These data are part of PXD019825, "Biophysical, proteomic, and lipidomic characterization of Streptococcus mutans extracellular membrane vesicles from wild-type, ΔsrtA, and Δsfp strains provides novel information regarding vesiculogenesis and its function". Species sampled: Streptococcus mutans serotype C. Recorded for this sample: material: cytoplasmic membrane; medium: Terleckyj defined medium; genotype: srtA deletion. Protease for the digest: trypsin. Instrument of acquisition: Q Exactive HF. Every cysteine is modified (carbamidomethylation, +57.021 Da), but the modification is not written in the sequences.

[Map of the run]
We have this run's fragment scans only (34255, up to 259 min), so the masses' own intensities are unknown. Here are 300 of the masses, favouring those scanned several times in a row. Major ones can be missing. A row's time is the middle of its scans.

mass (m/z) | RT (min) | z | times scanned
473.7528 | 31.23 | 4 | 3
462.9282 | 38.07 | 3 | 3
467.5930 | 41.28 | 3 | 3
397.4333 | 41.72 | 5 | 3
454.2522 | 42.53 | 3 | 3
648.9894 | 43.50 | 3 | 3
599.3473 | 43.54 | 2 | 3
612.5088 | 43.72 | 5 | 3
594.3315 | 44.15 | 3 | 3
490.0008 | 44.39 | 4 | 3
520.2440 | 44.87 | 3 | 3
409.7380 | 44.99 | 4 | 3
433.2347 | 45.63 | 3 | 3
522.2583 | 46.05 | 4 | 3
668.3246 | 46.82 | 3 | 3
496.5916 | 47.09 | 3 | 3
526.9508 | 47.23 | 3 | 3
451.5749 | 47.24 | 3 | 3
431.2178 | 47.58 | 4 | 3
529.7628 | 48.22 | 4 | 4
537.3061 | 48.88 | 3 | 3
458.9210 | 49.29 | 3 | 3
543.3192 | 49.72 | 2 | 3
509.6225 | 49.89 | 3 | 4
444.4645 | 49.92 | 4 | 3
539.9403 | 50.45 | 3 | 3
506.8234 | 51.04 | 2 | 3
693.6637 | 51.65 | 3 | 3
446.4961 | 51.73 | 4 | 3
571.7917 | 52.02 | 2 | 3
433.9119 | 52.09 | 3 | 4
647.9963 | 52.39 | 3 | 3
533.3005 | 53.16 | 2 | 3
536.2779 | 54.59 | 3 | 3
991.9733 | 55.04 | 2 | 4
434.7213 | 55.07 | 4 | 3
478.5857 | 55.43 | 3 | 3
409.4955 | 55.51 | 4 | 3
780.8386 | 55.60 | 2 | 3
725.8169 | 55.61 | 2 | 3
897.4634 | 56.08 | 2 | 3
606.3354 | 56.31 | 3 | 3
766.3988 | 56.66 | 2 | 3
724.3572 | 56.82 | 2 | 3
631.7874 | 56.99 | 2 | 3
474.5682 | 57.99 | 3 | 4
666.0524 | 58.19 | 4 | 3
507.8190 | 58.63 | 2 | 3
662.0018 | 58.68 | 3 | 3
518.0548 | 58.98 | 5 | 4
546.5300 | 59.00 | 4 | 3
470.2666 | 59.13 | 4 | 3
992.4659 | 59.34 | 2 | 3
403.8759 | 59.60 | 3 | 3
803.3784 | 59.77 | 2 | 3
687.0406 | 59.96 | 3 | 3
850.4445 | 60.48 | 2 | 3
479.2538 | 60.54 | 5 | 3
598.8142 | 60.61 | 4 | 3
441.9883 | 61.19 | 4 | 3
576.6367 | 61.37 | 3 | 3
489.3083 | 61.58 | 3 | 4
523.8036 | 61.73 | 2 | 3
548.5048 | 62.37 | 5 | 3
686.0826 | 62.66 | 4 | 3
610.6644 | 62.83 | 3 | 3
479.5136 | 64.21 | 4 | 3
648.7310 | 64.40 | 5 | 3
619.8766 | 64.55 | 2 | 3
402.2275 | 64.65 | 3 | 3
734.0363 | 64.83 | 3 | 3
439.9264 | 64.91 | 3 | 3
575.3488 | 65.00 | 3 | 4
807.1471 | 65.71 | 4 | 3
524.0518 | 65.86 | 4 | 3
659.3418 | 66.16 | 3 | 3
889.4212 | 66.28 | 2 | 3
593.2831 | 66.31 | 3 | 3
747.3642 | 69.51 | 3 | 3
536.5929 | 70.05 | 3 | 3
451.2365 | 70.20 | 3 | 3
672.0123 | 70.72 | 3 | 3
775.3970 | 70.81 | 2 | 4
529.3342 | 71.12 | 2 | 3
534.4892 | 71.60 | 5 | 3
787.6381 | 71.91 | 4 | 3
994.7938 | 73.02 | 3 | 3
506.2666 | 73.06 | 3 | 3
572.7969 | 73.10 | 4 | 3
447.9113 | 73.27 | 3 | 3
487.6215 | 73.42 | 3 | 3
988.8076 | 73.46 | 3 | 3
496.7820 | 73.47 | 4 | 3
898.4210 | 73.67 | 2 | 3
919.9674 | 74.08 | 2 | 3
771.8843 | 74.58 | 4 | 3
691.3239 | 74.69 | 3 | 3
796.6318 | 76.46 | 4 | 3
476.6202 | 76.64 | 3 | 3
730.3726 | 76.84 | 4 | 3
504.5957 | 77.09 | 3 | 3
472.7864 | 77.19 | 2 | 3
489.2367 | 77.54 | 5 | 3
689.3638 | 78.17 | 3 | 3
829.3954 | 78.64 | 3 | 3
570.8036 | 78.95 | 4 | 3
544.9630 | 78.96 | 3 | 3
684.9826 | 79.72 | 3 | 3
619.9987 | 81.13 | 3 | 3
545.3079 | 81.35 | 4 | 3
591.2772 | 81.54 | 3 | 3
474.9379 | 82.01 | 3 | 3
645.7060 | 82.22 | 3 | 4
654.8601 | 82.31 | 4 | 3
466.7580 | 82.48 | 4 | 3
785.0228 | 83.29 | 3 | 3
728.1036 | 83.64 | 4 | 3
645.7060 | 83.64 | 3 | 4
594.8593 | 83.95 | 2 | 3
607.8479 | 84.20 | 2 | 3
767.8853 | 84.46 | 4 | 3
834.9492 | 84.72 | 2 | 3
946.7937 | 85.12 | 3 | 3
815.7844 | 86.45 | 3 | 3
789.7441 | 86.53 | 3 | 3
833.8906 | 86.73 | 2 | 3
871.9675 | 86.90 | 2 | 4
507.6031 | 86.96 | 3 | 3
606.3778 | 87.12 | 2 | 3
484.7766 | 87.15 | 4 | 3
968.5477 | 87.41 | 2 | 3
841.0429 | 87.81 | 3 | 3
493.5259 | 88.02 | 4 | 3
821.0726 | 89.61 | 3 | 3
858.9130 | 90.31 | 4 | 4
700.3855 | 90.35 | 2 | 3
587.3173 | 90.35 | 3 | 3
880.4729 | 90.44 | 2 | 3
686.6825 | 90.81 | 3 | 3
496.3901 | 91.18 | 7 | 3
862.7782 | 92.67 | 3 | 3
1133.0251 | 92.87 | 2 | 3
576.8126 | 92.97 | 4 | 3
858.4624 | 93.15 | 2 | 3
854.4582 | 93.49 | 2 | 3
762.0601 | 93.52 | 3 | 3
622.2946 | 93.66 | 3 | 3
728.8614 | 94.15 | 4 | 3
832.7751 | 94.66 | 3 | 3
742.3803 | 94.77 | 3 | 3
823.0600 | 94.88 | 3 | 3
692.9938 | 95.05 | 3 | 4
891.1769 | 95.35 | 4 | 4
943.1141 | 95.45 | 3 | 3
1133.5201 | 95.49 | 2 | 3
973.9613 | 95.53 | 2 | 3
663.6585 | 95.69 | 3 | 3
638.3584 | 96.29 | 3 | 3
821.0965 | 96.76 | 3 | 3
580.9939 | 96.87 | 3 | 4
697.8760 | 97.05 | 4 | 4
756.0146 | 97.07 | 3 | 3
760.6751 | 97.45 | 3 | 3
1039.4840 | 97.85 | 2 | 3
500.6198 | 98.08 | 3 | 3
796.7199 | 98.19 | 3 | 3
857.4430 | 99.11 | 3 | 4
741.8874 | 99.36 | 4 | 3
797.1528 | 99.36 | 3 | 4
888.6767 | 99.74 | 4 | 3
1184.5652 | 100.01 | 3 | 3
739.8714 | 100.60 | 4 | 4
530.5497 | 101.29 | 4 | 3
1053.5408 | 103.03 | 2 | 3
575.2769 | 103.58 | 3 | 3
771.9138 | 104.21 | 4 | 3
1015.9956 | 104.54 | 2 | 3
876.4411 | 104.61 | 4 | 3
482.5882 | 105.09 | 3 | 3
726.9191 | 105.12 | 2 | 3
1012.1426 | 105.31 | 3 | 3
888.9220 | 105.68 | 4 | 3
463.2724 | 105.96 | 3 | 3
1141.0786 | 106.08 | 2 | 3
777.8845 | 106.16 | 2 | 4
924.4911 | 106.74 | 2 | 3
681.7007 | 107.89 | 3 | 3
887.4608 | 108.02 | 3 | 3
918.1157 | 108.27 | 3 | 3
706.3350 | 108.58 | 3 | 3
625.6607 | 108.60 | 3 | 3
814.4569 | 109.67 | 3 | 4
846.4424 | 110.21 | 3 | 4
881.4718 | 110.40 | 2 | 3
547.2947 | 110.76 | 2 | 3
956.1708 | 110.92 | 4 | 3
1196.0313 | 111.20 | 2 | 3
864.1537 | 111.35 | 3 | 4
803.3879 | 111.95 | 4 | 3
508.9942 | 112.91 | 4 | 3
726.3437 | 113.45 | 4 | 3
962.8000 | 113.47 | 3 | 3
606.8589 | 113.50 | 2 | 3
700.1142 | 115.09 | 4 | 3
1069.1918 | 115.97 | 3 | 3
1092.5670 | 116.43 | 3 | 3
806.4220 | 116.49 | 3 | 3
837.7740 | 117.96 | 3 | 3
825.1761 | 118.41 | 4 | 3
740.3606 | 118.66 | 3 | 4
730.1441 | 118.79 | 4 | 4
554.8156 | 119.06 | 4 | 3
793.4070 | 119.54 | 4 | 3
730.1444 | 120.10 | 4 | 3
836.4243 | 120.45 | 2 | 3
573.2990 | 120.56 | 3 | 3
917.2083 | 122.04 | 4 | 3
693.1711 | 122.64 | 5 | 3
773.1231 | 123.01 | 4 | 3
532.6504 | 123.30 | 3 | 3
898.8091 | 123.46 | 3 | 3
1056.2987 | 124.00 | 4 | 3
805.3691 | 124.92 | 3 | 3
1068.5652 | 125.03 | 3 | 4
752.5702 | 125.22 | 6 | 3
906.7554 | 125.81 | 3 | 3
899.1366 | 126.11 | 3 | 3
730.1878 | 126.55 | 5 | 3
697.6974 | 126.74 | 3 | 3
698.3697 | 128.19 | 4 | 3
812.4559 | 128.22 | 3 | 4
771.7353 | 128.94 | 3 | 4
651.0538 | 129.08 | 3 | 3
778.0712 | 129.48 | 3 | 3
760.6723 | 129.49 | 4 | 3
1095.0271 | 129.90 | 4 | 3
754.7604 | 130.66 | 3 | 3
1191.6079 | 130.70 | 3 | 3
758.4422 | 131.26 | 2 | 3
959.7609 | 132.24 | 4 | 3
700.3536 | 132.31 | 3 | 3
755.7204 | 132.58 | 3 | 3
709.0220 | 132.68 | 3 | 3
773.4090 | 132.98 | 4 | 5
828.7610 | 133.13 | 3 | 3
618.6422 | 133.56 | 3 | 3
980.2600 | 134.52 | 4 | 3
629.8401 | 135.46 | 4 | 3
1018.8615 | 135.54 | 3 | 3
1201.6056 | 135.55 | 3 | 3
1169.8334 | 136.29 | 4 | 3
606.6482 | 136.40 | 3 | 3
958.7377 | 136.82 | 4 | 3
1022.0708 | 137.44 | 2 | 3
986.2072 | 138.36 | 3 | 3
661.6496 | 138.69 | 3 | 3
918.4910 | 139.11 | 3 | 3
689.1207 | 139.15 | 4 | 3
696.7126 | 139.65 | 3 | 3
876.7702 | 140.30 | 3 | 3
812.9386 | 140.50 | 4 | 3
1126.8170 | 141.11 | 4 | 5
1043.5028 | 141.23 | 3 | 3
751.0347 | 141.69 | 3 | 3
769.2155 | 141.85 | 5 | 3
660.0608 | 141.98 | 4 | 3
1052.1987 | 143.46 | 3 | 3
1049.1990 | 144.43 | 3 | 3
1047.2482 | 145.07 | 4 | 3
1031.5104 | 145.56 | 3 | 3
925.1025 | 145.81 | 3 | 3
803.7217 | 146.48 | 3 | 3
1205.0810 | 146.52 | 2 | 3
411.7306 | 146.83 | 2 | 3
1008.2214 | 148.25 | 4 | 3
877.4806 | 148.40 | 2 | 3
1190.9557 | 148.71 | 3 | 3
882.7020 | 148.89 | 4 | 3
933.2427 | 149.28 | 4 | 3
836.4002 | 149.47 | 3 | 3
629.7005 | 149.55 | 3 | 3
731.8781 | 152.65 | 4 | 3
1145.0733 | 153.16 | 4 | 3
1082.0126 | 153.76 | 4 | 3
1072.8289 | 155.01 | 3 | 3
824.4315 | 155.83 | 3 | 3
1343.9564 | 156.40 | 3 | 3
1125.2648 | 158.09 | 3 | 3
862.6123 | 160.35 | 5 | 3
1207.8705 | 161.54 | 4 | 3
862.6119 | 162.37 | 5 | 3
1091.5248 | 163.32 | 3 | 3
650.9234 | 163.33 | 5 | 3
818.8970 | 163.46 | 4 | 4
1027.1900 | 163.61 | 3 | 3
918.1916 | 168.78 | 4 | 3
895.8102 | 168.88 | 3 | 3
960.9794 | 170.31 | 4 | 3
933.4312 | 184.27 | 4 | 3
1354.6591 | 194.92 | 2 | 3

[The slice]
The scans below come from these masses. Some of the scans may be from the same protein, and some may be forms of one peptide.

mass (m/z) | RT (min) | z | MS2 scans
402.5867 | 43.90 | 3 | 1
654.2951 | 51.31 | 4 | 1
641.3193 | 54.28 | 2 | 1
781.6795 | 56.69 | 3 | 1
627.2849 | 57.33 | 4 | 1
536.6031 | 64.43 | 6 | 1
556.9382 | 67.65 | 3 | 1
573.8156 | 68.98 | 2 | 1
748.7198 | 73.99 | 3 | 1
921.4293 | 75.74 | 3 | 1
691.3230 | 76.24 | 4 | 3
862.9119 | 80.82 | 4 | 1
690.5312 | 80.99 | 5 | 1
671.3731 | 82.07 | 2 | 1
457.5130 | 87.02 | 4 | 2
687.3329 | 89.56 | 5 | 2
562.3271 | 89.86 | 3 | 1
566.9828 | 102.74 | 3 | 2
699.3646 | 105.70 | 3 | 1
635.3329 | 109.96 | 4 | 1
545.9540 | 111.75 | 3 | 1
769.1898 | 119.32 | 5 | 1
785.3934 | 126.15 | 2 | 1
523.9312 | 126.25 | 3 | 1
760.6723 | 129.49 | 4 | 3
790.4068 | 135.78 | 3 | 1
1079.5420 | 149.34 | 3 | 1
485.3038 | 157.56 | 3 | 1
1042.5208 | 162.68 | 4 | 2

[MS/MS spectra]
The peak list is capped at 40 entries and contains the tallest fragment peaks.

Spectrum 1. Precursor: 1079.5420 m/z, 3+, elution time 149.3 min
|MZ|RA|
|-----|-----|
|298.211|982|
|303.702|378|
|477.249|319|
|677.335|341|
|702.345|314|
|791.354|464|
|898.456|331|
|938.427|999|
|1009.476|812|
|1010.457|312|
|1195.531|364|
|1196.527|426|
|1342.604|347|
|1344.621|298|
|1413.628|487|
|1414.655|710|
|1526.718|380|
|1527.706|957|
Marked peaks:
477.25  y4+
677.34  y6+
791.35  y7+
938.43  y8+
1009.48  y9+
1195.53  y11+
1342.60  y12+
1413.63  y13+
1526.72  y14+
298.21  b3+
702.35  b7+
898.46  b9+
1196.53  y11+ isotope
Peptide call: ALLMGSEPVLANSENAILAFDAAFNAEQAMK
Match confidence: 0.90
Other contenders: none

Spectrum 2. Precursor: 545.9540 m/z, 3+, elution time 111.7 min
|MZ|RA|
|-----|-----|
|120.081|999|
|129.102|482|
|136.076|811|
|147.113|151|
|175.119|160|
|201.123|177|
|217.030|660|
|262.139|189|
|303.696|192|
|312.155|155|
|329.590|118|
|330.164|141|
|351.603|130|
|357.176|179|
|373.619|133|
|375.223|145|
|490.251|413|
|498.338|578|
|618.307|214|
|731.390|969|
Marked peaks:
147.11  y1+
262.14  y2+
375.22  y3+
490.25  y4+
618.31  y5+
731.39  y6+
201.12  b2+
330.16  b3+
129.10  y1-H2O+
312.16  b3-H2O+
357.18  int(LQD)
136.08  Imm-Y
Peptide call: LSEIADYLLQDIDK
Match confidence: 0.99
Other contenders: none

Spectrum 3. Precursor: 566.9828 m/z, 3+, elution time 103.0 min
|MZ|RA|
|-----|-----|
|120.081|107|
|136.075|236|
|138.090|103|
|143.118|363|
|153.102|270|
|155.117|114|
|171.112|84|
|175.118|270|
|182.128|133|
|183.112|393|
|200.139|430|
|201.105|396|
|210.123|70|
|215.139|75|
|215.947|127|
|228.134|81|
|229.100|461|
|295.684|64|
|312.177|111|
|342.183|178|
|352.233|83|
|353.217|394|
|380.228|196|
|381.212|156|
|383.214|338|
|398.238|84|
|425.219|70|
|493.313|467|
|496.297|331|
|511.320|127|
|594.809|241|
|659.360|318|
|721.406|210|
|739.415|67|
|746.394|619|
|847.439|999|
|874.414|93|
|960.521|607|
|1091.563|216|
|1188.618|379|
Marked peaks:
175.12  y1+
312.18  y2+
383.21  y3+
496.30  y4+
659.36  y5+
746.39  y6+
847.44  y7+
960.52  y8+
1091.56  y9+
1188.62  y10+
594.81  y10++
228.13  b2+
398.24  b4+
511.32  b5+
739.42  b7+
210.12  b2-H2O+
380.23  b4-H2O+
381.21  b4-NH3+
493.31  b5-H2O+
721.41  b7-H2O+
200.14  a2+
143.12  int(GI-CO)
171.11  int(GI)
201.11  int(PM-CO)
215.14  int(LT)
229.10  int(PM)
342.18  int(IPM)
136.08  Imm-Y
Peptide call: QVGIIPMLTSYIAHR
Match confidence: 0.99
Other contenders: none

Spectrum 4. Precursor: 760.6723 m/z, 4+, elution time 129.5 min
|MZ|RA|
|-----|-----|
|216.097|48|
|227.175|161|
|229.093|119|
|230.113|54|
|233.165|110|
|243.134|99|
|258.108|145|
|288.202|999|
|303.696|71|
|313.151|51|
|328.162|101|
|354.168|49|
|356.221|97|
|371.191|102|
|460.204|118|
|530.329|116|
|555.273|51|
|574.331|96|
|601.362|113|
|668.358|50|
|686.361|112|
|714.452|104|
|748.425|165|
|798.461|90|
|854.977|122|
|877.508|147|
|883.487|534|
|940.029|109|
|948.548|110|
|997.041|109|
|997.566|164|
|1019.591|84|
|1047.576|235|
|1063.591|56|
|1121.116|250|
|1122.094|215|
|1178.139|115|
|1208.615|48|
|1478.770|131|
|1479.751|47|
Marked peaks:
288.20  y2+
1063.59  y9+
748.43  y12++
854.98  y14++
883.49  y15++
940.03  y16++
997.04  y17++
1121.12  y19++
460.20  b4+
686.36  b6+
1047.58  b9+
313.15  b3-H2O+
555.27  b5-H2O+
668.36  b6-H2O+
216.10  int(TN)
227.18  int(LL)
230.11  int(TQ)
243.13  int(EL)
258.11  int(QE)
371.19  int(QEL)
Peptide call: TTQELLIFTNLGNVIYRPIHELADIR
Match confidence: 0.90
Other contenders: none

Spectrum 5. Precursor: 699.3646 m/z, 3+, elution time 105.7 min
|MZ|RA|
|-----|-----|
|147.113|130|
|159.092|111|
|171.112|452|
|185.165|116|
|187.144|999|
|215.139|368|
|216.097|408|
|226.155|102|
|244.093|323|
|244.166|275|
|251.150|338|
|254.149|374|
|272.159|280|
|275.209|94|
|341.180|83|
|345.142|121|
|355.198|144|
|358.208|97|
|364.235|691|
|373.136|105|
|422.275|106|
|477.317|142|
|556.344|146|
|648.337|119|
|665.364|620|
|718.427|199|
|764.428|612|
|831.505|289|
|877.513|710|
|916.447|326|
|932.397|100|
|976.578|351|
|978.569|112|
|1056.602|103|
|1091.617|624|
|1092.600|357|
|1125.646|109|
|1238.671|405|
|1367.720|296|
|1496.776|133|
Marked peaks:
147.11  y1+
275.21  y2+
422.28  y3+
665.36  y5+
764.43  y6+
877.51  y7+
976.58  y8+
1091.62  y9+
1238.67  y10+
1367.72  y11+
1496.78  y12+
171.11  b2+
272.16  b3+
648.34  y5-NH3+
254.15  b3-H2O+
244.17  a3+
187.14  int(IT-CO)
215.14  int(IT)
216.10  int(TN)
244.09  int(NE)
345.14  int(TNE)
373.14  int(NEE)
Peptide call: GITLTNEEFDVLVNEFKK
Match confidence: 0.90
Other contenders: none

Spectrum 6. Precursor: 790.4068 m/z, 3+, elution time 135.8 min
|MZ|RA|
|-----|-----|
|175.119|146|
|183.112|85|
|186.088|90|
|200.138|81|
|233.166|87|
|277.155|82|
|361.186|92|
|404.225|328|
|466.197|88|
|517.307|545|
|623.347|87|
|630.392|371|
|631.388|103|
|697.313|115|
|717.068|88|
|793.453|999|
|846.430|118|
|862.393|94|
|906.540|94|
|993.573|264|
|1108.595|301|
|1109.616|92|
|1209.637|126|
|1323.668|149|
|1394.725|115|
Marked peaks:
175.12  y1+
404.23  y3+
517.31  y4+
630.39  y5+
793.45  y6+
906.54  y7+
993.57  y8+
1108.60  y9+
1209.64  y10+
1394.73  y12+
862.39  b9+
697.31  b8-H2O+
186.09  int(AN)
277.16  int(IY)
361.19  int(AAAF)
Peptide call: EGDSLAAAFIANTDSIYILTQR
Match confidence: 0.99
Other contenders: none

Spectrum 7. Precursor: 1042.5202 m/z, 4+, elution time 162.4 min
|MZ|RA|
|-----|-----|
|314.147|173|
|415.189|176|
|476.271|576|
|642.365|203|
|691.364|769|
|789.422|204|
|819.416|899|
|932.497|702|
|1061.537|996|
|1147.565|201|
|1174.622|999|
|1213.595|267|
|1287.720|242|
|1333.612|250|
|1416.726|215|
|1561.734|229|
Marked peaks:
476.27  y4+
691.36  y6+
819.42  y7+
932.50  y8+
1061.54  y9+
1174.62  y10+
1287.72  y11+
1416.73  y12+
642.37  b7+
789.42  b8+
1147.57  b12+
1333.61  b14+
1561.73  b16+
Peptide call: VFAAGPVFSEAAGEIDLFTTVGEQGQEEILEIQSQSLEK
Match confidence: 0.90
Other contenders: none

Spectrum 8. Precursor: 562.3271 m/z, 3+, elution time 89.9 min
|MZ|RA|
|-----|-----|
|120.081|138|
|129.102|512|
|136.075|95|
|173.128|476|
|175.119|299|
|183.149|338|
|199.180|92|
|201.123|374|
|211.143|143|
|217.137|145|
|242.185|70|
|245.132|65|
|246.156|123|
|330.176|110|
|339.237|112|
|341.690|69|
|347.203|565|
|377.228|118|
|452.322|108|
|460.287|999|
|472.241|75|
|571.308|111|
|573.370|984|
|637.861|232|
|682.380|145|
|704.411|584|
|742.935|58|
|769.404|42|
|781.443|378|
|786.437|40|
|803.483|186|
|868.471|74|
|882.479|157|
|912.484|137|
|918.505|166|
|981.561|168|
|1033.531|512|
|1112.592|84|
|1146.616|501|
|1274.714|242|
Marked peaks:
175.12  y1+
246.16  y2+
347.20  y3+
460.29  y4+
573.37  y5+
704.41  y6+
803.48  y7+
918.51  y8+
1033.53  y9+
1146.62  y10+
1274.71  y11+
637.86  y11++
742.94  y13++
786.44  y14++
201.12  b2+
981.56  b9+
1112.59  b10+
330.18  y3-NH3+
173.13  a2+
183.15  int(PI-CO)
211.14  int(PI)
217.14  int(ML-CO)
242.19  int(IK)
245.13  int(ML)
339.24  int(PIK)
452.32  int(PIKL)
472.24  int(KLDD)
682.38  int(PIKLDD)
Peptide call: ISPIKLDDVMLITAR
Match confidence: 0.99
Other contenders: none

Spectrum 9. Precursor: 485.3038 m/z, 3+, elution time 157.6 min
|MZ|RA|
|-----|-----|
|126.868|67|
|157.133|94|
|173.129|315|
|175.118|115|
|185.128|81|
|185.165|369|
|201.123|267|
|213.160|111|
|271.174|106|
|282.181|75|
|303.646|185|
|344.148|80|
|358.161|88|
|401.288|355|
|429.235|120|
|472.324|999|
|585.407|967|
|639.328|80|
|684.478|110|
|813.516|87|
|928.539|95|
Marked peaks:
175.12  y1+
401.29  y3+
472.32  y4+
585.41  y5+
684.48  y6+
813.52  y7+
928.54  y8+
213.16  b2+
271.17  y2-NH3+
282.18  b3-H2O+
185.17  a2+
157.13  int(IA-CO)
173.13  int(IS-CO)
185.13  int(IA)
201.12  int(IS)
358.16  int(LDE)
429.24  int(SILD)
Peptide call: VISILDEVIALIR
Match confidence: 0.99
Other contenders: none

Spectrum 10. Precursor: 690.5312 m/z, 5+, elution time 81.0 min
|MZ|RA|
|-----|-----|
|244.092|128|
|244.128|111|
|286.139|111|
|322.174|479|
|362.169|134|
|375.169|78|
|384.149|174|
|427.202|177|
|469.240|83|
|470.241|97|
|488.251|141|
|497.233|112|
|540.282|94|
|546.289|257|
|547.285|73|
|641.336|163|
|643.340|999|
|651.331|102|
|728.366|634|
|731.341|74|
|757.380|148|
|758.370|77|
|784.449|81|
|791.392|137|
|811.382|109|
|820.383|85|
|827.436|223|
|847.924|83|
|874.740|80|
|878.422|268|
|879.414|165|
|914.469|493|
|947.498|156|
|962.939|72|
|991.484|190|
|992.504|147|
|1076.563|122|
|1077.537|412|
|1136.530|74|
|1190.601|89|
Marked peaks:
546.29  y5+
643.34  y6+
322.17  y6++
757.38  y7+
991.48  y9+
784.45  b8+
1076.56  b10+
1136.53  b20++
811.38  y8-NH3+
384.15  int(NPGD)
497.23  int(PGDNI)
Peptide call: AGISVDKLYELNPEHM[+15.9949]THGYWYANPGDNIK
Match confidence: 0.60
Other contenders: other 0.40
Another precursor seems to contribute: MDKIGADFLYSVSTLHDR, 3+, precursor 690.01. Ions: b3+ 375.17, y3+ 427.20, b4+ 488.25, y5+ 641.34, y6+ 728.37, b7+ 731.34, y7+ 827.44, y8+ 914.47, y9+ 1077.54

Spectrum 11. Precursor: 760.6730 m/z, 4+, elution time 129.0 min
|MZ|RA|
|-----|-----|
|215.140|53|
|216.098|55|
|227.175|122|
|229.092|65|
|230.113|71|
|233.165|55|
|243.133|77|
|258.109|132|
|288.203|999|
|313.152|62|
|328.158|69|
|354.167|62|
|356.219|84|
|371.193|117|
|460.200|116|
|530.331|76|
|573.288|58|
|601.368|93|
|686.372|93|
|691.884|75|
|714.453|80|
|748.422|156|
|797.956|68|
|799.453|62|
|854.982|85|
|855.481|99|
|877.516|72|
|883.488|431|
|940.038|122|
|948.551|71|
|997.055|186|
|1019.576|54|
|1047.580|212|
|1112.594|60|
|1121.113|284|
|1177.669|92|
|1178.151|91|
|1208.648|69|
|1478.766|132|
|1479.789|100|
Same precursor as scan 4. Shared peaks include that scan's b9+, y2+, y12++, y14++, y15++, y16++, y17++ and y19++.
Marked peaks:
288.20  y2+
691.88  y11++
748.42  y12++
797.96  y13++
854.98  y14++
883.49  y15++
940.04  y16++
997.06  y17++
1121.11  y19++
1177.67  y20++
460.20  b4+
573.29  b5+
686.37  b6+
799.45  b7+
1047.58  b9+
1112.59  y19-NH3++
313.15  b3-H2O+
1019.58  a9+
215.14  int(EL-CO)
216.10  int(TN)
227.18  int(LL)
230.11  int(TQ)
243.13  int(EL)
258.11  int(QE)
356.22  int(ELL)
371.19  int(QEL)
855.48  y14++ isotope
Peptide call: TTQELLIFTNLGNVIYRPIHELADIR
Match confidence: 0.90
Other contenders: none
Another precursor seems to contribute: NNVASVTFADNEAAYLAGIAAAK, 3+, precursor 761.05. Ions: b2+ 229.09, y6+ 530.33, y7+ 601.37, y8+ 714.45, y9+ 877.52, y10+ 948.55

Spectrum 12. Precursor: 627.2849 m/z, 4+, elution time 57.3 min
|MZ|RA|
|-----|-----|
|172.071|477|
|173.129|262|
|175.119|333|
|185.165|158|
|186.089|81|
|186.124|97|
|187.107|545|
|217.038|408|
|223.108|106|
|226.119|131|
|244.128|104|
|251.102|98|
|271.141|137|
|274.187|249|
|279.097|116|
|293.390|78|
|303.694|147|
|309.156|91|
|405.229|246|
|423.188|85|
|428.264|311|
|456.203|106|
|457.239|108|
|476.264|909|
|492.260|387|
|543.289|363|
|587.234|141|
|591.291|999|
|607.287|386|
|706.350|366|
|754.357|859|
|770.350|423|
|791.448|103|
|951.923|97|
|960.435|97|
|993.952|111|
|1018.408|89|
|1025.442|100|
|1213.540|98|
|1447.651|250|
Marked peaks:
175.12  y1+
274.19  y2+
405.23  y3+
476.26  y4+
591.29  y5+
754.36  y6+
1213.54  y11+
607.29  y11++
1447.65  y13+
951.92  y17++
1025.44  y18++
187.11  b2+
244.13  b3+
457.24  b5+
226.12  b3-H2O+
172.07  int(GN)
251.10  int(YD-CO)
271.14  int(VGN)
279.10  int(YD)
Peptide call: SVGNVM[+15.9949]GNFHPHGDSSIYDAMVR
Match confidence: 0.99
Other contenders: none

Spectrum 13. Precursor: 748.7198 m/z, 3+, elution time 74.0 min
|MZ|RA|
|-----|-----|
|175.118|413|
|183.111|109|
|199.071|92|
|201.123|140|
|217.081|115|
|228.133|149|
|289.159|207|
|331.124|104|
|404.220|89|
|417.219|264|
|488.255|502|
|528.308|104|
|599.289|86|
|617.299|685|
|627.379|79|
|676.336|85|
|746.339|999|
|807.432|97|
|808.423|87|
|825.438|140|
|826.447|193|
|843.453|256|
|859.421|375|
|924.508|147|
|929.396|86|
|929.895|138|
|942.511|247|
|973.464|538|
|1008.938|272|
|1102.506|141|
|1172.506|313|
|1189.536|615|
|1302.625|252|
Marked peaks:
175.12  y1+
289.16  y2+
417.22  y3+
488.26  y4+
617.30  y5+
746.34  y6+
859.42  y7+
973.46  y8+
1102.51  y9+
1189.54  y10+
1302.63  y11+
808.42  y14++
217.08  b2+
843.45  b8+
942.51  b9+
528.31  b10++
599.29  y5-H2O+
1172.51  y10-NH3+
199.07  b2-H2O+
825.44  b8-H2O+
924.51  b9-H2O+
183.11  int(TV-H2O)
201.12  int(TV)
228.13  int(NL)
331.12  int(SEN)
Peptide call: ESVKQGITVLSENLEEAQNR
Match confidence: 0.99
Other contenders: none

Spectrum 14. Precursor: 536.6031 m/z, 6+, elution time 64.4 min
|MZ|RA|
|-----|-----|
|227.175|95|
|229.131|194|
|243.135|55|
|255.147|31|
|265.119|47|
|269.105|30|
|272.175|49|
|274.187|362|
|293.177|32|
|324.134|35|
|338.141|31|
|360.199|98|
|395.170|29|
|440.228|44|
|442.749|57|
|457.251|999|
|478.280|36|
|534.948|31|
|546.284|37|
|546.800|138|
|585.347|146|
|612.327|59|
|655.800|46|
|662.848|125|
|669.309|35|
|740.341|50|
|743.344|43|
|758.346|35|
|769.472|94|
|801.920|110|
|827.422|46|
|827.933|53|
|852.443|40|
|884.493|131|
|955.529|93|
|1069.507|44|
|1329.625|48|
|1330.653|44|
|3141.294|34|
Marked peaks:
360.20  y3+
457.25  y4+
229.13  y4++
585.35  y5+
293.18  y5++
769.47  y7+
884.49  y8+
442.75  y8++
955.53  y9+
546.80  y10++
612.33  y11++
662.85  y12++
827.42  y15++
440.23  y4-NH3+
243.14  int(IE)
269.11  int(MH)
395.17  int(HADA)
Peptide call: EVIEAHYEKEYGIDTLTMHADAIKPGQR
Match confidence: 0.90
Other contenders: none

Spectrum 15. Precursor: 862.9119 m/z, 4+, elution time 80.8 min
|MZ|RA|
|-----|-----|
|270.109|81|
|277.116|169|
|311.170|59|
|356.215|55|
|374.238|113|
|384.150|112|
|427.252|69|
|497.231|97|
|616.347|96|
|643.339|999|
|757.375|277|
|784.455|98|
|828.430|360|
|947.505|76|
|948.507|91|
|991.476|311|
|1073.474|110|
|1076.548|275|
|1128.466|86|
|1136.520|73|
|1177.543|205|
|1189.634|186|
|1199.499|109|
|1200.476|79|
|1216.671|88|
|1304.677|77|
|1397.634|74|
Marked peaks:
374.24  y3+
643.34  y6+
757.38  y7+
828.43  y8+
991.48  y9+
1177.54  y10+
1397.63  y12+
1073.47  y18++
784.46  b8+
947.51  b9+
1076.55  b10+
1189.63  b11+
1136.52  b20++
311.17  b4-H2O+
384.15  int(NPGD)
497.23  int(PGDNI)
Peptide call: AGISVDKLYELNPEHM[+15.9949]THGYWYANPGDNIK
Match confidence: 0.90
Other contenders: none

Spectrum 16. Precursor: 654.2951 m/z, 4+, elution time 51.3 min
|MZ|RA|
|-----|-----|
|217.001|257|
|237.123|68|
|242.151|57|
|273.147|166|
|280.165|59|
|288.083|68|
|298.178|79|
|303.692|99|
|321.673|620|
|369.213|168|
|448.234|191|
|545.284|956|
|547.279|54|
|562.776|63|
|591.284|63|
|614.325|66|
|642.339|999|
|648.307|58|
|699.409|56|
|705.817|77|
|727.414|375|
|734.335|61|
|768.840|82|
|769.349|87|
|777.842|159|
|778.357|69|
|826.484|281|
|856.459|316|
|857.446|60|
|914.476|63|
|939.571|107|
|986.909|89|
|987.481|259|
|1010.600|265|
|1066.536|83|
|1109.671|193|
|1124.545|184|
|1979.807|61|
Marked peaks:
448.23  y4+
545.28  y5+
273.15  y5++
642.34  y6+
321.67  y6++
614.33  b5+
727.41  b6+
856.46  b7+
987.48  b8+
1124.55  b9+
562.78  b9++
591.28  b10++
648.31  b11++
705.82  b12++
734.34  b13++
777.84  b14++
986.91  b18++
768.84  b14-H2O++
769.35  b14-NH3++
288.08  int(DGD)
Peptide call: NRETLIEMHGNN[+0.9840]GSMDGDPPAAMR
Match confidence: 0.95
Other contenders: none

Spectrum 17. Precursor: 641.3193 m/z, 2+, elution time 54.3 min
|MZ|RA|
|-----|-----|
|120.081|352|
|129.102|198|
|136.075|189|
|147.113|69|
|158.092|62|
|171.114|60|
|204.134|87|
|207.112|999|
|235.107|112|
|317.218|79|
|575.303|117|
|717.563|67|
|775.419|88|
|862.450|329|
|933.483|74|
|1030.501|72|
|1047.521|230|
Marked peaks:
147.11  y1+
204.13  y2+
317.22  y3+
575.30  y5+
775.42  y7+
862.45  y8+
933.48  y9+
1047.52  y10+
235.11  b2+
129.10  y1-H2O+
1030.50  y10-NH3+
207.11  a2+
171.11  int(LG)
120.08  Imm-F
Peptide call: SFNASTVEELGK
Match confidence: 0.99
Other contenders: none

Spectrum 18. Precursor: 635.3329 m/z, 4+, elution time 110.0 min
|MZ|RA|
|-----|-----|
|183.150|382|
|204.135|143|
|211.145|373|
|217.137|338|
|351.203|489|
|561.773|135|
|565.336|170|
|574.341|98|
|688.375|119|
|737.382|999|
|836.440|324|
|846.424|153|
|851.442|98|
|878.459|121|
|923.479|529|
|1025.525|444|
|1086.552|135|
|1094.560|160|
Marked peaks: no ion series assigned
Peptide call: unassigned
A peptide near this m/z would explain some peaks: FKQVNAYATAPLFYSVGDTLFGK, 4+, precursor 635.08. Ions: y2+ 204.14, y3+ 351.20, y5+ 565.34, b6+ 688.38, y7+ 737.38, b7+ 851.44, y9+ 923.48, y10+ 1086.55, b10+ 1094.56

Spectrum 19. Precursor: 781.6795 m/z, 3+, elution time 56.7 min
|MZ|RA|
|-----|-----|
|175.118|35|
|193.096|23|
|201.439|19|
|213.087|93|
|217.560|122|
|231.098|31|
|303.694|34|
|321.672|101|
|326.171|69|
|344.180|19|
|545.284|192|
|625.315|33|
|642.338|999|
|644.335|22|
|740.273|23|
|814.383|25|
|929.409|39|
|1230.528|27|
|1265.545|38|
Against scan 16, this peptide measures about 271.13 Da lighter. The peaks in common include that scan's y5+, y6+ and y6++.
Marked peaks:
175.12  y1+
545.28  y5+
642.34  y6+
321.67  y6++
814.38  y8+
929.41  y9+
231.10  b2+
344.18  b3+
625.32  y6-NH3+
213.09  b2-H2O+
326.17  b3-H2O+
1265.55  b12-H2O+
Peptide call: ETLIEMHGNNGSMDGDPPAAMR
Match confidence: 0.90
Other contenders: none

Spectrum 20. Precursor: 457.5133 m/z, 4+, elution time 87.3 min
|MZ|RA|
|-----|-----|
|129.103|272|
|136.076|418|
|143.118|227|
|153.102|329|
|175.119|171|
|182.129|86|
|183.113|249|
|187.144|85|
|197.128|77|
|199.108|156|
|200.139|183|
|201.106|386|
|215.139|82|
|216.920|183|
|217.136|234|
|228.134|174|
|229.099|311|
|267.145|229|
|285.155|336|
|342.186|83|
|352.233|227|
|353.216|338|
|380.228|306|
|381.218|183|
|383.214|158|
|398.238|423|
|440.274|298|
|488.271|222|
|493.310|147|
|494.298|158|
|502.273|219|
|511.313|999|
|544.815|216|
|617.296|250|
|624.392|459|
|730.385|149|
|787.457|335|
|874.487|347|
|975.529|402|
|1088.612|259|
Against scan 3, the neutral mass is about 128.10 Da heavier. Recurring here: scan 3's b2+ and b4+. Shifted by that mass: that scan's y2+ to 440.27 (y3+ here), y3+ to 511.31 (y4+ here), y4+ to 624.39 (y5+ here), y5+ to 787.46 (y6+ here), y6+ to 874.49 (y7+ here).
Marked peaks:
440.27  y3+
511.31  y4+
624.39  y5+
787.46  y6+
874.49  y7+
975.53  y8+
488.27  y8++
1088.61  y9+
544.82  y9++
228.13  b2+
285.16  b3+
398.24  b4+
129.10  y1-H2O+
267.15  b3-H2O+
380.23  b4-H2O+
493.31  b5-H2O+
494.30  b5-NH3+
200.14  a2+
187.14  int(LT-CO)
197.13  int(LT-H2O)
201.11  int(PM-CO)
215.14  int(LT)
229.10  int(PM)
342.19  int(IPM)
136.08  Imm-Y
Peptide call: QVGIIPMLTSYIAHRK
Match confidence: 0.99
Other contenders: none

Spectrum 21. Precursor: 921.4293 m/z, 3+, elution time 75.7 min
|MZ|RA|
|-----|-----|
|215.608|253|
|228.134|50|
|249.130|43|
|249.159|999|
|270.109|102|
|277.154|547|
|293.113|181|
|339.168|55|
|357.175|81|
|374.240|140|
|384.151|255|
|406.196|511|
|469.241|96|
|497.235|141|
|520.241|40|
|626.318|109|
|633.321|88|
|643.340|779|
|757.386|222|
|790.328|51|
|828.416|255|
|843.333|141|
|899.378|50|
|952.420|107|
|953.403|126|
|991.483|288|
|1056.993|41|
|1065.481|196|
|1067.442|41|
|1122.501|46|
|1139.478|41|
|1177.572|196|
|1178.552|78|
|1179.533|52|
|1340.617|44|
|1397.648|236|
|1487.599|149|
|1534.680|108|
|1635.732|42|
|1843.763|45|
Against scan 15, this peptide measures about 686.35 Da lighter. Shared peaks include that scan's y3+, y6+, y7+, y8+, y9+ and y12+.
Marked peaks:
374.24  y3+
643.34  y6+
757.39  y7+
828.42  y8+
991.48  y9+
1177.57  y10+
1340.62  y11+
1397.65  y12+
1534.68  y13+
1635.73  y14+
952.42  y16++
1065.48  y18++
1122.50  y19++
277.15  b2+
406.20  b3+
633.32  b5+
626.32  y6-NH3+
249.16  a2+
228.13  int(LN)
270.11  int(PGD)
293.11  int(YE)
339.17  int(ELN-H2O)
357.18  int(ELN)
384.15  int(NPGD)
497.24  int(PGDNI)
520.24  int(YELN)
Peptide call: LYELNPEHMTHGYWYANPGDNIK
Match confidence: 0.99
Other contenders: none

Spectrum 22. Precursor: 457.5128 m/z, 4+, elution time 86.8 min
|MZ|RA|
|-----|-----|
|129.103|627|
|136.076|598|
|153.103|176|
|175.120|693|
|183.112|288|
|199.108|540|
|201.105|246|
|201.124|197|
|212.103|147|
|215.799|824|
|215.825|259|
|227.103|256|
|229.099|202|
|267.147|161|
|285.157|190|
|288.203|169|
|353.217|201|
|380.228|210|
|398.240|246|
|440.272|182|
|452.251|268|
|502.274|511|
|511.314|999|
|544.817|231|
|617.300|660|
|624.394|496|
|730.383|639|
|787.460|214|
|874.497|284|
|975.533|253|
Same precursor as scan 20. Shared peaks include scan 20's b3+, b4+, y3+, y5+, y6+, y7+, y8+ and y9++.
Marked peaks:
440.27  y3+
624.39  y5+
787.46  y6+
874.50  y7+
975.53  y8+
544.82  y9++
285.16  b3+
398.24  b4+
511.31  b5+
129.10  y1-H2O+
267.15  b3-H2O+
380.23  b4-H2O+
136.08  Imm-Y
Peptide call: QVGIIPMLTSYIAHRK
Match confidence: 0.99
Other contenders: none

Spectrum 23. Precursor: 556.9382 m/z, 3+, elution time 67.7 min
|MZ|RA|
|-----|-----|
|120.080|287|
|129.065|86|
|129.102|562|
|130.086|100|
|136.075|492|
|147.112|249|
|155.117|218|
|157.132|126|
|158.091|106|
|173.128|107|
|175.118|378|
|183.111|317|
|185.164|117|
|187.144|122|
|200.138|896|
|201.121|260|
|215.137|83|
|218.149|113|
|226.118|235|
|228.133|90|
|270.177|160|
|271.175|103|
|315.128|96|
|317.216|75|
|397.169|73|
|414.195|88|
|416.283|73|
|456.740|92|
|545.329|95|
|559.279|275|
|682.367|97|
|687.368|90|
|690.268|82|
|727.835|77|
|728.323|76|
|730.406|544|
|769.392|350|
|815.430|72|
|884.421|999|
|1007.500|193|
Marked peaks:
147.11  y1+
218.15  y2+
317.22  y3+
416.28  y4+
545.33  y5+
730.41  y7+
129.10  y1-H2O+
130.09  y1-NH3+
200.14  y2-H2O+
201.12  y2-NH3+
690.27  b6-H2O+
315.13  int(GQE)
414.20  int(VGQE)
120.08  Imm-F
Peptide call: SQTFDEMVGQEVVAK isolated at M+1
Match confidence: 0.90
Other contenders: none

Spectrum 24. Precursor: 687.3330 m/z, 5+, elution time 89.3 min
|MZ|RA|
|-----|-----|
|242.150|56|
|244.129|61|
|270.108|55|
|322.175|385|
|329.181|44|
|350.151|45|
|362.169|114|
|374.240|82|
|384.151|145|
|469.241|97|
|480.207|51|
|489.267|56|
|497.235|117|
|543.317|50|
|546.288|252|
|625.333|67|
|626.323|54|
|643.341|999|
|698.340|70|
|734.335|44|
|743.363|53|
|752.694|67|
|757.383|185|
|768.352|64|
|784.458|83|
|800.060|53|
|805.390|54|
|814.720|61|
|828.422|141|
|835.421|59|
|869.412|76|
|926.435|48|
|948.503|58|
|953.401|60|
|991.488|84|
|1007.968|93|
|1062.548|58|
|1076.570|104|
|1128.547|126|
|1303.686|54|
Against scan 15, this peptide measures about 15.99 Da lighter. The peaks in common include that scan's b8+, b10+, y3+, y6+, y7+, y8+ and y9+. Moved by the same mass, divided by the ion's charge: that scan's b20++ to 1128.55.
Marked peaks:
374.24  y3+
489.27  y4+
546.29  y5+
643.34  y6+
322.18  y6++
757.38  y7+
828.42  y8+
991.49  y9+
242.15  b3+
329.18  b4+
784.46  b8+
1076.57  b10+
1303.69  b12+
698.34  b19+++
1128.55  b20++
752.69  b20+++
814.72  b21+++
625.33  y6-H2O+
626.32  y6-NH3+
244.13  int(DK)
270.11  int(PGD)
350.15  int(YW)
384.15  int(NPGD)
497.24  int(PGDNI)
Peptide call: AGISVDKLYELNPEHMTHGYWYANPGDNIK
Match confidence: 0.90
Other contenders: none

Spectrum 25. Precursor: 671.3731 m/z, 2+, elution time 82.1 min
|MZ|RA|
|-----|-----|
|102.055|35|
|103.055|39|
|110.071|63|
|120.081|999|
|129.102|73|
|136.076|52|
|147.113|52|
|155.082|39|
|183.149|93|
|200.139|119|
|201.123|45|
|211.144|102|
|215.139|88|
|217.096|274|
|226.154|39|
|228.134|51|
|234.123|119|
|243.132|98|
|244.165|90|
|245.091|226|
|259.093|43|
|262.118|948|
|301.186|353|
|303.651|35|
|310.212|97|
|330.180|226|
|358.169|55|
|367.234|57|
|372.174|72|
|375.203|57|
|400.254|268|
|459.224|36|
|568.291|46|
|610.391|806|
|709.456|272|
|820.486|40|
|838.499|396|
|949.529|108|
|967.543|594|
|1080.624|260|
Marked peaks:
147.11  y1+
244.17  y2+
301.19  y3+
400.25  y4+
610.39  y6+
709.46  y7+
838.50  y8+
967.54  y9+
1080.62  y10+
262.12  b2+
375.20  b3+
129.10  y1-H2O+
226.15  y2-H2O+
820.49  y8-H2O+
949.53  y9-H2O+
245.09  b2-NH3+
234.12  a2+
155.08  int(GP)
183.15  int(PI-CO)
200.14  int(NI-CO)
211.14  int(PI)
215.14  int(IE-CO)
228.13  int(NI)
243.13  int(IE)
259.09  int(EE)
310.21  int(VPI)
367.23  int(PIVG)
372.17  int(IEE)
102.06  Imm-E
120.08  Imm-F
Peptide call: FNIEEVPIVGPK
Match confidence: 0.99
Other contenders: none

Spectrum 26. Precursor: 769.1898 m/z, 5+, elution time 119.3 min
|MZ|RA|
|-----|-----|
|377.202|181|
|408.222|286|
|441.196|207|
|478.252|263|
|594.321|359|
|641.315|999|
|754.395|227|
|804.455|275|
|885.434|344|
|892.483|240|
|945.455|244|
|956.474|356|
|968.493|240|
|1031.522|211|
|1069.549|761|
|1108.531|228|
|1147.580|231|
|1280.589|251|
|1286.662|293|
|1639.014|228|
Marked peaks:
377.20  y3+
478.25  y4+
641.32  y5+
754.40  y6+
885.43  y7+
956.47  y8+
1069.55  y9+
594.32  b10++
Peptide call: VLAYRPMVQEVLDENDTKTNEN[+0.9840]LVLAMIYTETK
Match confidence: 0.30
Other contenders: VLAYRPMVQEVLDENDTKTN[+0.9840]ENLVLAMIYTETK 0.25; VLAYRPMVQEVLDEN[+0.9840]DTKTNENLVLAMIYTETK 0.25; VLAYRPMVQEVLDENDTKTNENLVLAMIYTETK isolated at M+1 0.10
A deamidated peptide is hard to tell from a heavier isotope of the unmodified one.

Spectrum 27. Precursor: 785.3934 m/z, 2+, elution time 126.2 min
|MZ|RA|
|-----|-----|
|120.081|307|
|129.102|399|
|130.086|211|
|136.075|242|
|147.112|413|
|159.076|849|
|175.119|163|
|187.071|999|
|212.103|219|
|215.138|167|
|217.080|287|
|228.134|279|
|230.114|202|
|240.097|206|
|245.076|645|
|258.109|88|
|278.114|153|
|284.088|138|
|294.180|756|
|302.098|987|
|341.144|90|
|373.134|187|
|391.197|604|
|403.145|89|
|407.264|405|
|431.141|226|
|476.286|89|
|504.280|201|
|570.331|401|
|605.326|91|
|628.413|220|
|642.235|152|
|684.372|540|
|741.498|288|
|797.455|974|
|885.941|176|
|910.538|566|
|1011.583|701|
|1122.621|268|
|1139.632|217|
Marked peaks:
147.11  y1+
294.18  y2+
407.26  y3+
570.33  y4+
684.37  y5+
797.46  y6+
910.54  y7+
1011.58  y8+
1139.63  y9+
187.07  b2+
302.10  b3+
431.14  b4+
129.10  y1-H2O+
130.09  y1-NH3+
1122.62  y9-NH3+
284.09  b3-H2O+
642.24  b6-H2O+
159.08  a2+
403.15  a4+
212.10  int(QT-H2O)
215.14  int(TI)
217.08  int(DE-CO)
228.13  int(LN)
230.11  int(QT)
240.10  int(EQ-H2O)
245.08  int(DE)
258.11  int(EQ)
278.11  int(NY)
373.13  int(DEQ)
391.20  int(LNY)
504.28  int(ILNY)
120.08  Imm-F
136.08  Imm-Y
Peptide call: DADEQTILNYLFK
Match confidence: 0.99
Other contenders: none

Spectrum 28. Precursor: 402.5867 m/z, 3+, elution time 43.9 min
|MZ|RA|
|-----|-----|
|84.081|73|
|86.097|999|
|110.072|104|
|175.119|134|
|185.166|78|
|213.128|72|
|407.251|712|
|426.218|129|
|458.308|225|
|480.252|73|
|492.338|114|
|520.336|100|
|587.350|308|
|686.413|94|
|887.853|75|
Marked peaks:
175.12  y1+
458.31  y4+
587.35  y5+
686.41  y6+
407.25  b3+
520.34  b4+
492.34  a4+
86.10  Imm-L/I
110.07  Imm-H
Peptide call: RLHIVEGLIR
Match confidence: 0.99
Other contenders: none

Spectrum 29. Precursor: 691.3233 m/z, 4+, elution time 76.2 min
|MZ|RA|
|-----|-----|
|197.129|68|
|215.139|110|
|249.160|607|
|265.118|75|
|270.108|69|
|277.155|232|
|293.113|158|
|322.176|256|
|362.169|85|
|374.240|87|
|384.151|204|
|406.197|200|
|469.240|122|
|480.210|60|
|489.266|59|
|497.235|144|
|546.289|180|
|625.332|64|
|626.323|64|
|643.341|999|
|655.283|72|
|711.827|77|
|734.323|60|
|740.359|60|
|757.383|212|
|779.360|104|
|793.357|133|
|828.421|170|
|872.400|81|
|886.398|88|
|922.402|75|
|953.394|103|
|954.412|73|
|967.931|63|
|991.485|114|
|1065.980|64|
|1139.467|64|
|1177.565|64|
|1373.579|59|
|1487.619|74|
Same neutral mass as scan 21, in a different charge state and at about the same time. Recurring here: that scan's b2+, b3+, y3+, y6+, y7+, y8+, y9+ and y10+.
Marked peaks:
374.24  y3+
489.27  y4+
546.29  y5+
643.34  y6+
322.18  y6++
757.38  y7+
828.42  y8+
991.49  y9+
1177.57  y10+
277.16  b2+
406.20  b3+
711.83  b12++
793.36  b13++
886.40  b14++
967.93  b15++
625.33  y6-H2O+
740.36  y7-NH3+
249.16  a2+
265.12  int(YE-CO)
270.11  int(PGD)
293.11  int(YE)
384.15  int(NPGD)
497.24  int(PGDNI)
Peptide call: LYELNPEHMTHGYWYANPGDNIK
Match confidence: 0.99
Other contenders: none

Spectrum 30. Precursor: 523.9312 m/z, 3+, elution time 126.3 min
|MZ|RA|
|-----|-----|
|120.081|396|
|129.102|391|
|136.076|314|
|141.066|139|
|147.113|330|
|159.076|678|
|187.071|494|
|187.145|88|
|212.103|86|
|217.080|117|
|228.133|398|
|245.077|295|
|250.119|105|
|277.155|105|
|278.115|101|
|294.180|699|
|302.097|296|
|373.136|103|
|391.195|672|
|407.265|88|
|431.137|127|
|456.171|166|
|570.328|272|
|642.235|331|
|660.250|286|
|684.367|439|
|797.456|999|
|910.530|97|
Same neutral mass as scan 27, at another charge and at about the same time. Recurring here: scan 27's b4+, y1+, y2+, y3+, y4+, y5+, y6+ and y7+.
Marked peaks:
147.11  y1+
294.18  y2+
407.27  y3+
570.33  y4+
684.37  y5+
797.46  y6+
910.53  y7+
187.07  b2+
302.10  b3+
431.14  b4+
660.25  b6+
129.10  y1-H2O+
277.16  y2-NH3+
642.24  b6-H2O+
159.08  a2+
217.08  int(DE-CO)
228.13  int(LN)
245.08  int(DE)
250.12  int(NY-CO)
278.12  int(NY)
373.14  int(DEQ)
391.20  int(LNY)
120.08  Imm-F
136.08  Imm-Y
Peptide call: DADEQTILNYLFK
Match confidence: 0.99
Other contenders: none

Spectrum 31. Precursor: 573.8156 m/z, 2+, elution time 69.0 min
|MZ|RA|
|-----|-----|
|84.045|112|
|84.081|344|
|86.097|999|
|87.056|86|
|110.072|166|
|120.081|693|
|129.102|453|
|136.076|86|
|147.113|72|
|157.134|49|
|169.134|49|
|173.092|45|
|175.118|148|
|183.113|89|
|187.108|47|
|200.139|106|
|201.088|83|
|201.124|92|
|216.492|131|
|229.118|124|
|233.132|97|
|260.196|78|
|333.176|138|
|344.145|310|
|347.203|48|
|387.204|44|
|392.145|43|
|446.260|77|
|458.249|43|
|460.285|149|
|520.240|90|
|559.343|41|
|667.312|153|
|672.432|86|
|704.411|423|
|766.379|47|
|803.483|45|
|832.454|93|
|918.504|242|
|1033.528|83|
Compared with scan 8, the neutral mass is about 538.34 Da lighter. Shared peaks include that scan's y1+, y3+, y4+, y6+, y7+, y8+ and y9+.
Marked peaks:
175.12  y1+
347.20  y3+
460.29  y4+
704.41  y6+
803.48  y7+
918.50  y8+
1033.53  y9+
229.12  b2+
344.15  b3+
201.12  a2+
173.09  int(TA)
86.10  Imm-L/I
Peptide call: LDDVMLITAR
Match confidence: 0.99
Other contenders: none

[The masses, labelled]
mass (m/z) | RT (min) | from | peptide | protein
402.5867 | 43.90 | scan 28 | RLHIVEGLIR | parC
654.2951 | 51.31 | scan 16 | NRETLIEMHGNN[+0.9840]GSMDGDPPAAMR | parC
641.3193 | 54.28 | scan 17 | SFNASTVEELGK | parC
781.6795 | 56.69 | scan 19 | ETLIEMHGNNGSMDGDPPAAMR | parC
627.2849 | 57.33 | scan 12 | SVGNVM[+15.9949]GNFHPHGDSSIYDAMVR | parC
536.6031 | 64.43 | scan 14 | EVIEAHYEKEYGIDTLTMHADAIKPGQR | apt
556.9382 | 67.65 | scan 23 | SQTFDEMVGQEVVAK isolated at M+1 | dnaX
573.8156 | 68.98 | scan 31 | LDDVMLITAR | parC
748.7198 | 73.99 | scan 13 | ESVKQGITVLSENLEEAQNR | Lysozyme family protein (A0AAX1K456)
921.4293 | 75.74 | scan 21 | LYELNPEHMTHGYWYANPGDNIK | LysM peptidoglycan-binding domain-containing protein (A0AAX1K4R4)
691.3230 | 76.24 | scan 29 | LYELNPEHMTHGYWYANPGDNIK | LysM peptidoglycan-binding domain-containing protein (A0AAX1K4R4)
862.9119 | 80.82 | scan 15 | AGISVDKLYELNPEHM[+15.9949]THGYWYANPGDNIK | LysM peptidoglycan-binding domain-containing protein (A0AAX1K4R4)
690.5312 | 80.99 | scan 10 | AGISVDKLYELNPEHM[+15.9949]THGYWYANPGDNIK (uncertain) | LysM peptidoglycan-binding domain-containing protein (A0AAX1K4R4), if the peptide is right
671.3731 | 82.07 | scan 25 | FNIEEVPIVGPK | parC
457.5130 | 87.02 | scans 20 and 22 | QVGIIPMLTSYIAHRK | parC
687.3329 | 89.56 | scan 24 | AGISVDKLYELNPEHMTHGYWYANPGDNIK | LysM peptidoglycan-binding domain-containing protein (A0AAX1K4R4)
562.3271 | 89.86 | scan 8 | ISPIKLDDVMLITAR | parC
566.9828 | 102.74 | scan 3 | QVGIIPMLTSYIAHR | parC
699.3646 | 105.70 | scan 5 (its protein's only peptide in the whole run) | GITLTNEEFDVLVNEFKK | YdbC family protein (A0AAX1K5E2) (rests on one peptide)
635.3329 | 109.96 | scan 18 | unknown | -
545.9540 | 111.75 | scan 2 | LSEIADYLLQDIDK | parC
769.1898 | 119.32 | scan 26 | VLAYRPMVQEVLDENDTKTNEN[+0.9840]LVLAMIYTETK (uncertain) | Lysozyme family protein (A0AAX1K456)
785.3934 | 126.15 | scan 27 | DADEQTILNYLFK | parC
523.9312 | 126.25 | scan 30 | DADEQTILNYLFK | parC
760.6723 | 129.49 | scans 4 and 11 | TTQELLIFTNLGNVIYRPIHELADIR | parC
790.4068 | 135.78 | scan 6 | EGDSLAAAFIANTDSIYILTQR | a variant or close relative of parC
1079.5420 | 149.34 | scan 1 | ALLMGSEPVLANSENAILAFDAAFNAEQAMK | dnaX
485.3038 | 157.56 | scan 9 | VISILDEVIALIR | parC
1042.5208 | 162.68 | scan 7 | VFAAGPVFSEAAGEIDLFTTVGEQGQEEILEIQSQSLEK | parC

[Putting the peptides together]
- Scans 1 and 23: 2 peptides of DNA-directed DNA polymerase (dnaX, A0AAX1K2P3). These scans cover residues 11-25 and 451-481 of its 558 residues.
- Scans 2, 3, 4, 6, 7, 8, 9, 11, 12, 16, 17, 19, 20, 22, 25, 27, 28, 30 and 31: 16 peptides of DNA topoisomerase 4 subunit A (parC, Q8DTW6) or of its close relatives.
- Scans 13 and 26: 2 peptides of Lysozyme family protein (IGS65_002845, A0AAX1K456). These scans cover residues 31-63 and 88-107 of its 204 residues.
- Scans 15, 21, 24 and 29: 2 peptides of LysM peptidoglycan-binding domain-containing protein (IGS65_004570, A0AAX1K4R4). These scans cover residues 129-158 of its 160 residues. Scan 10 may belong here too.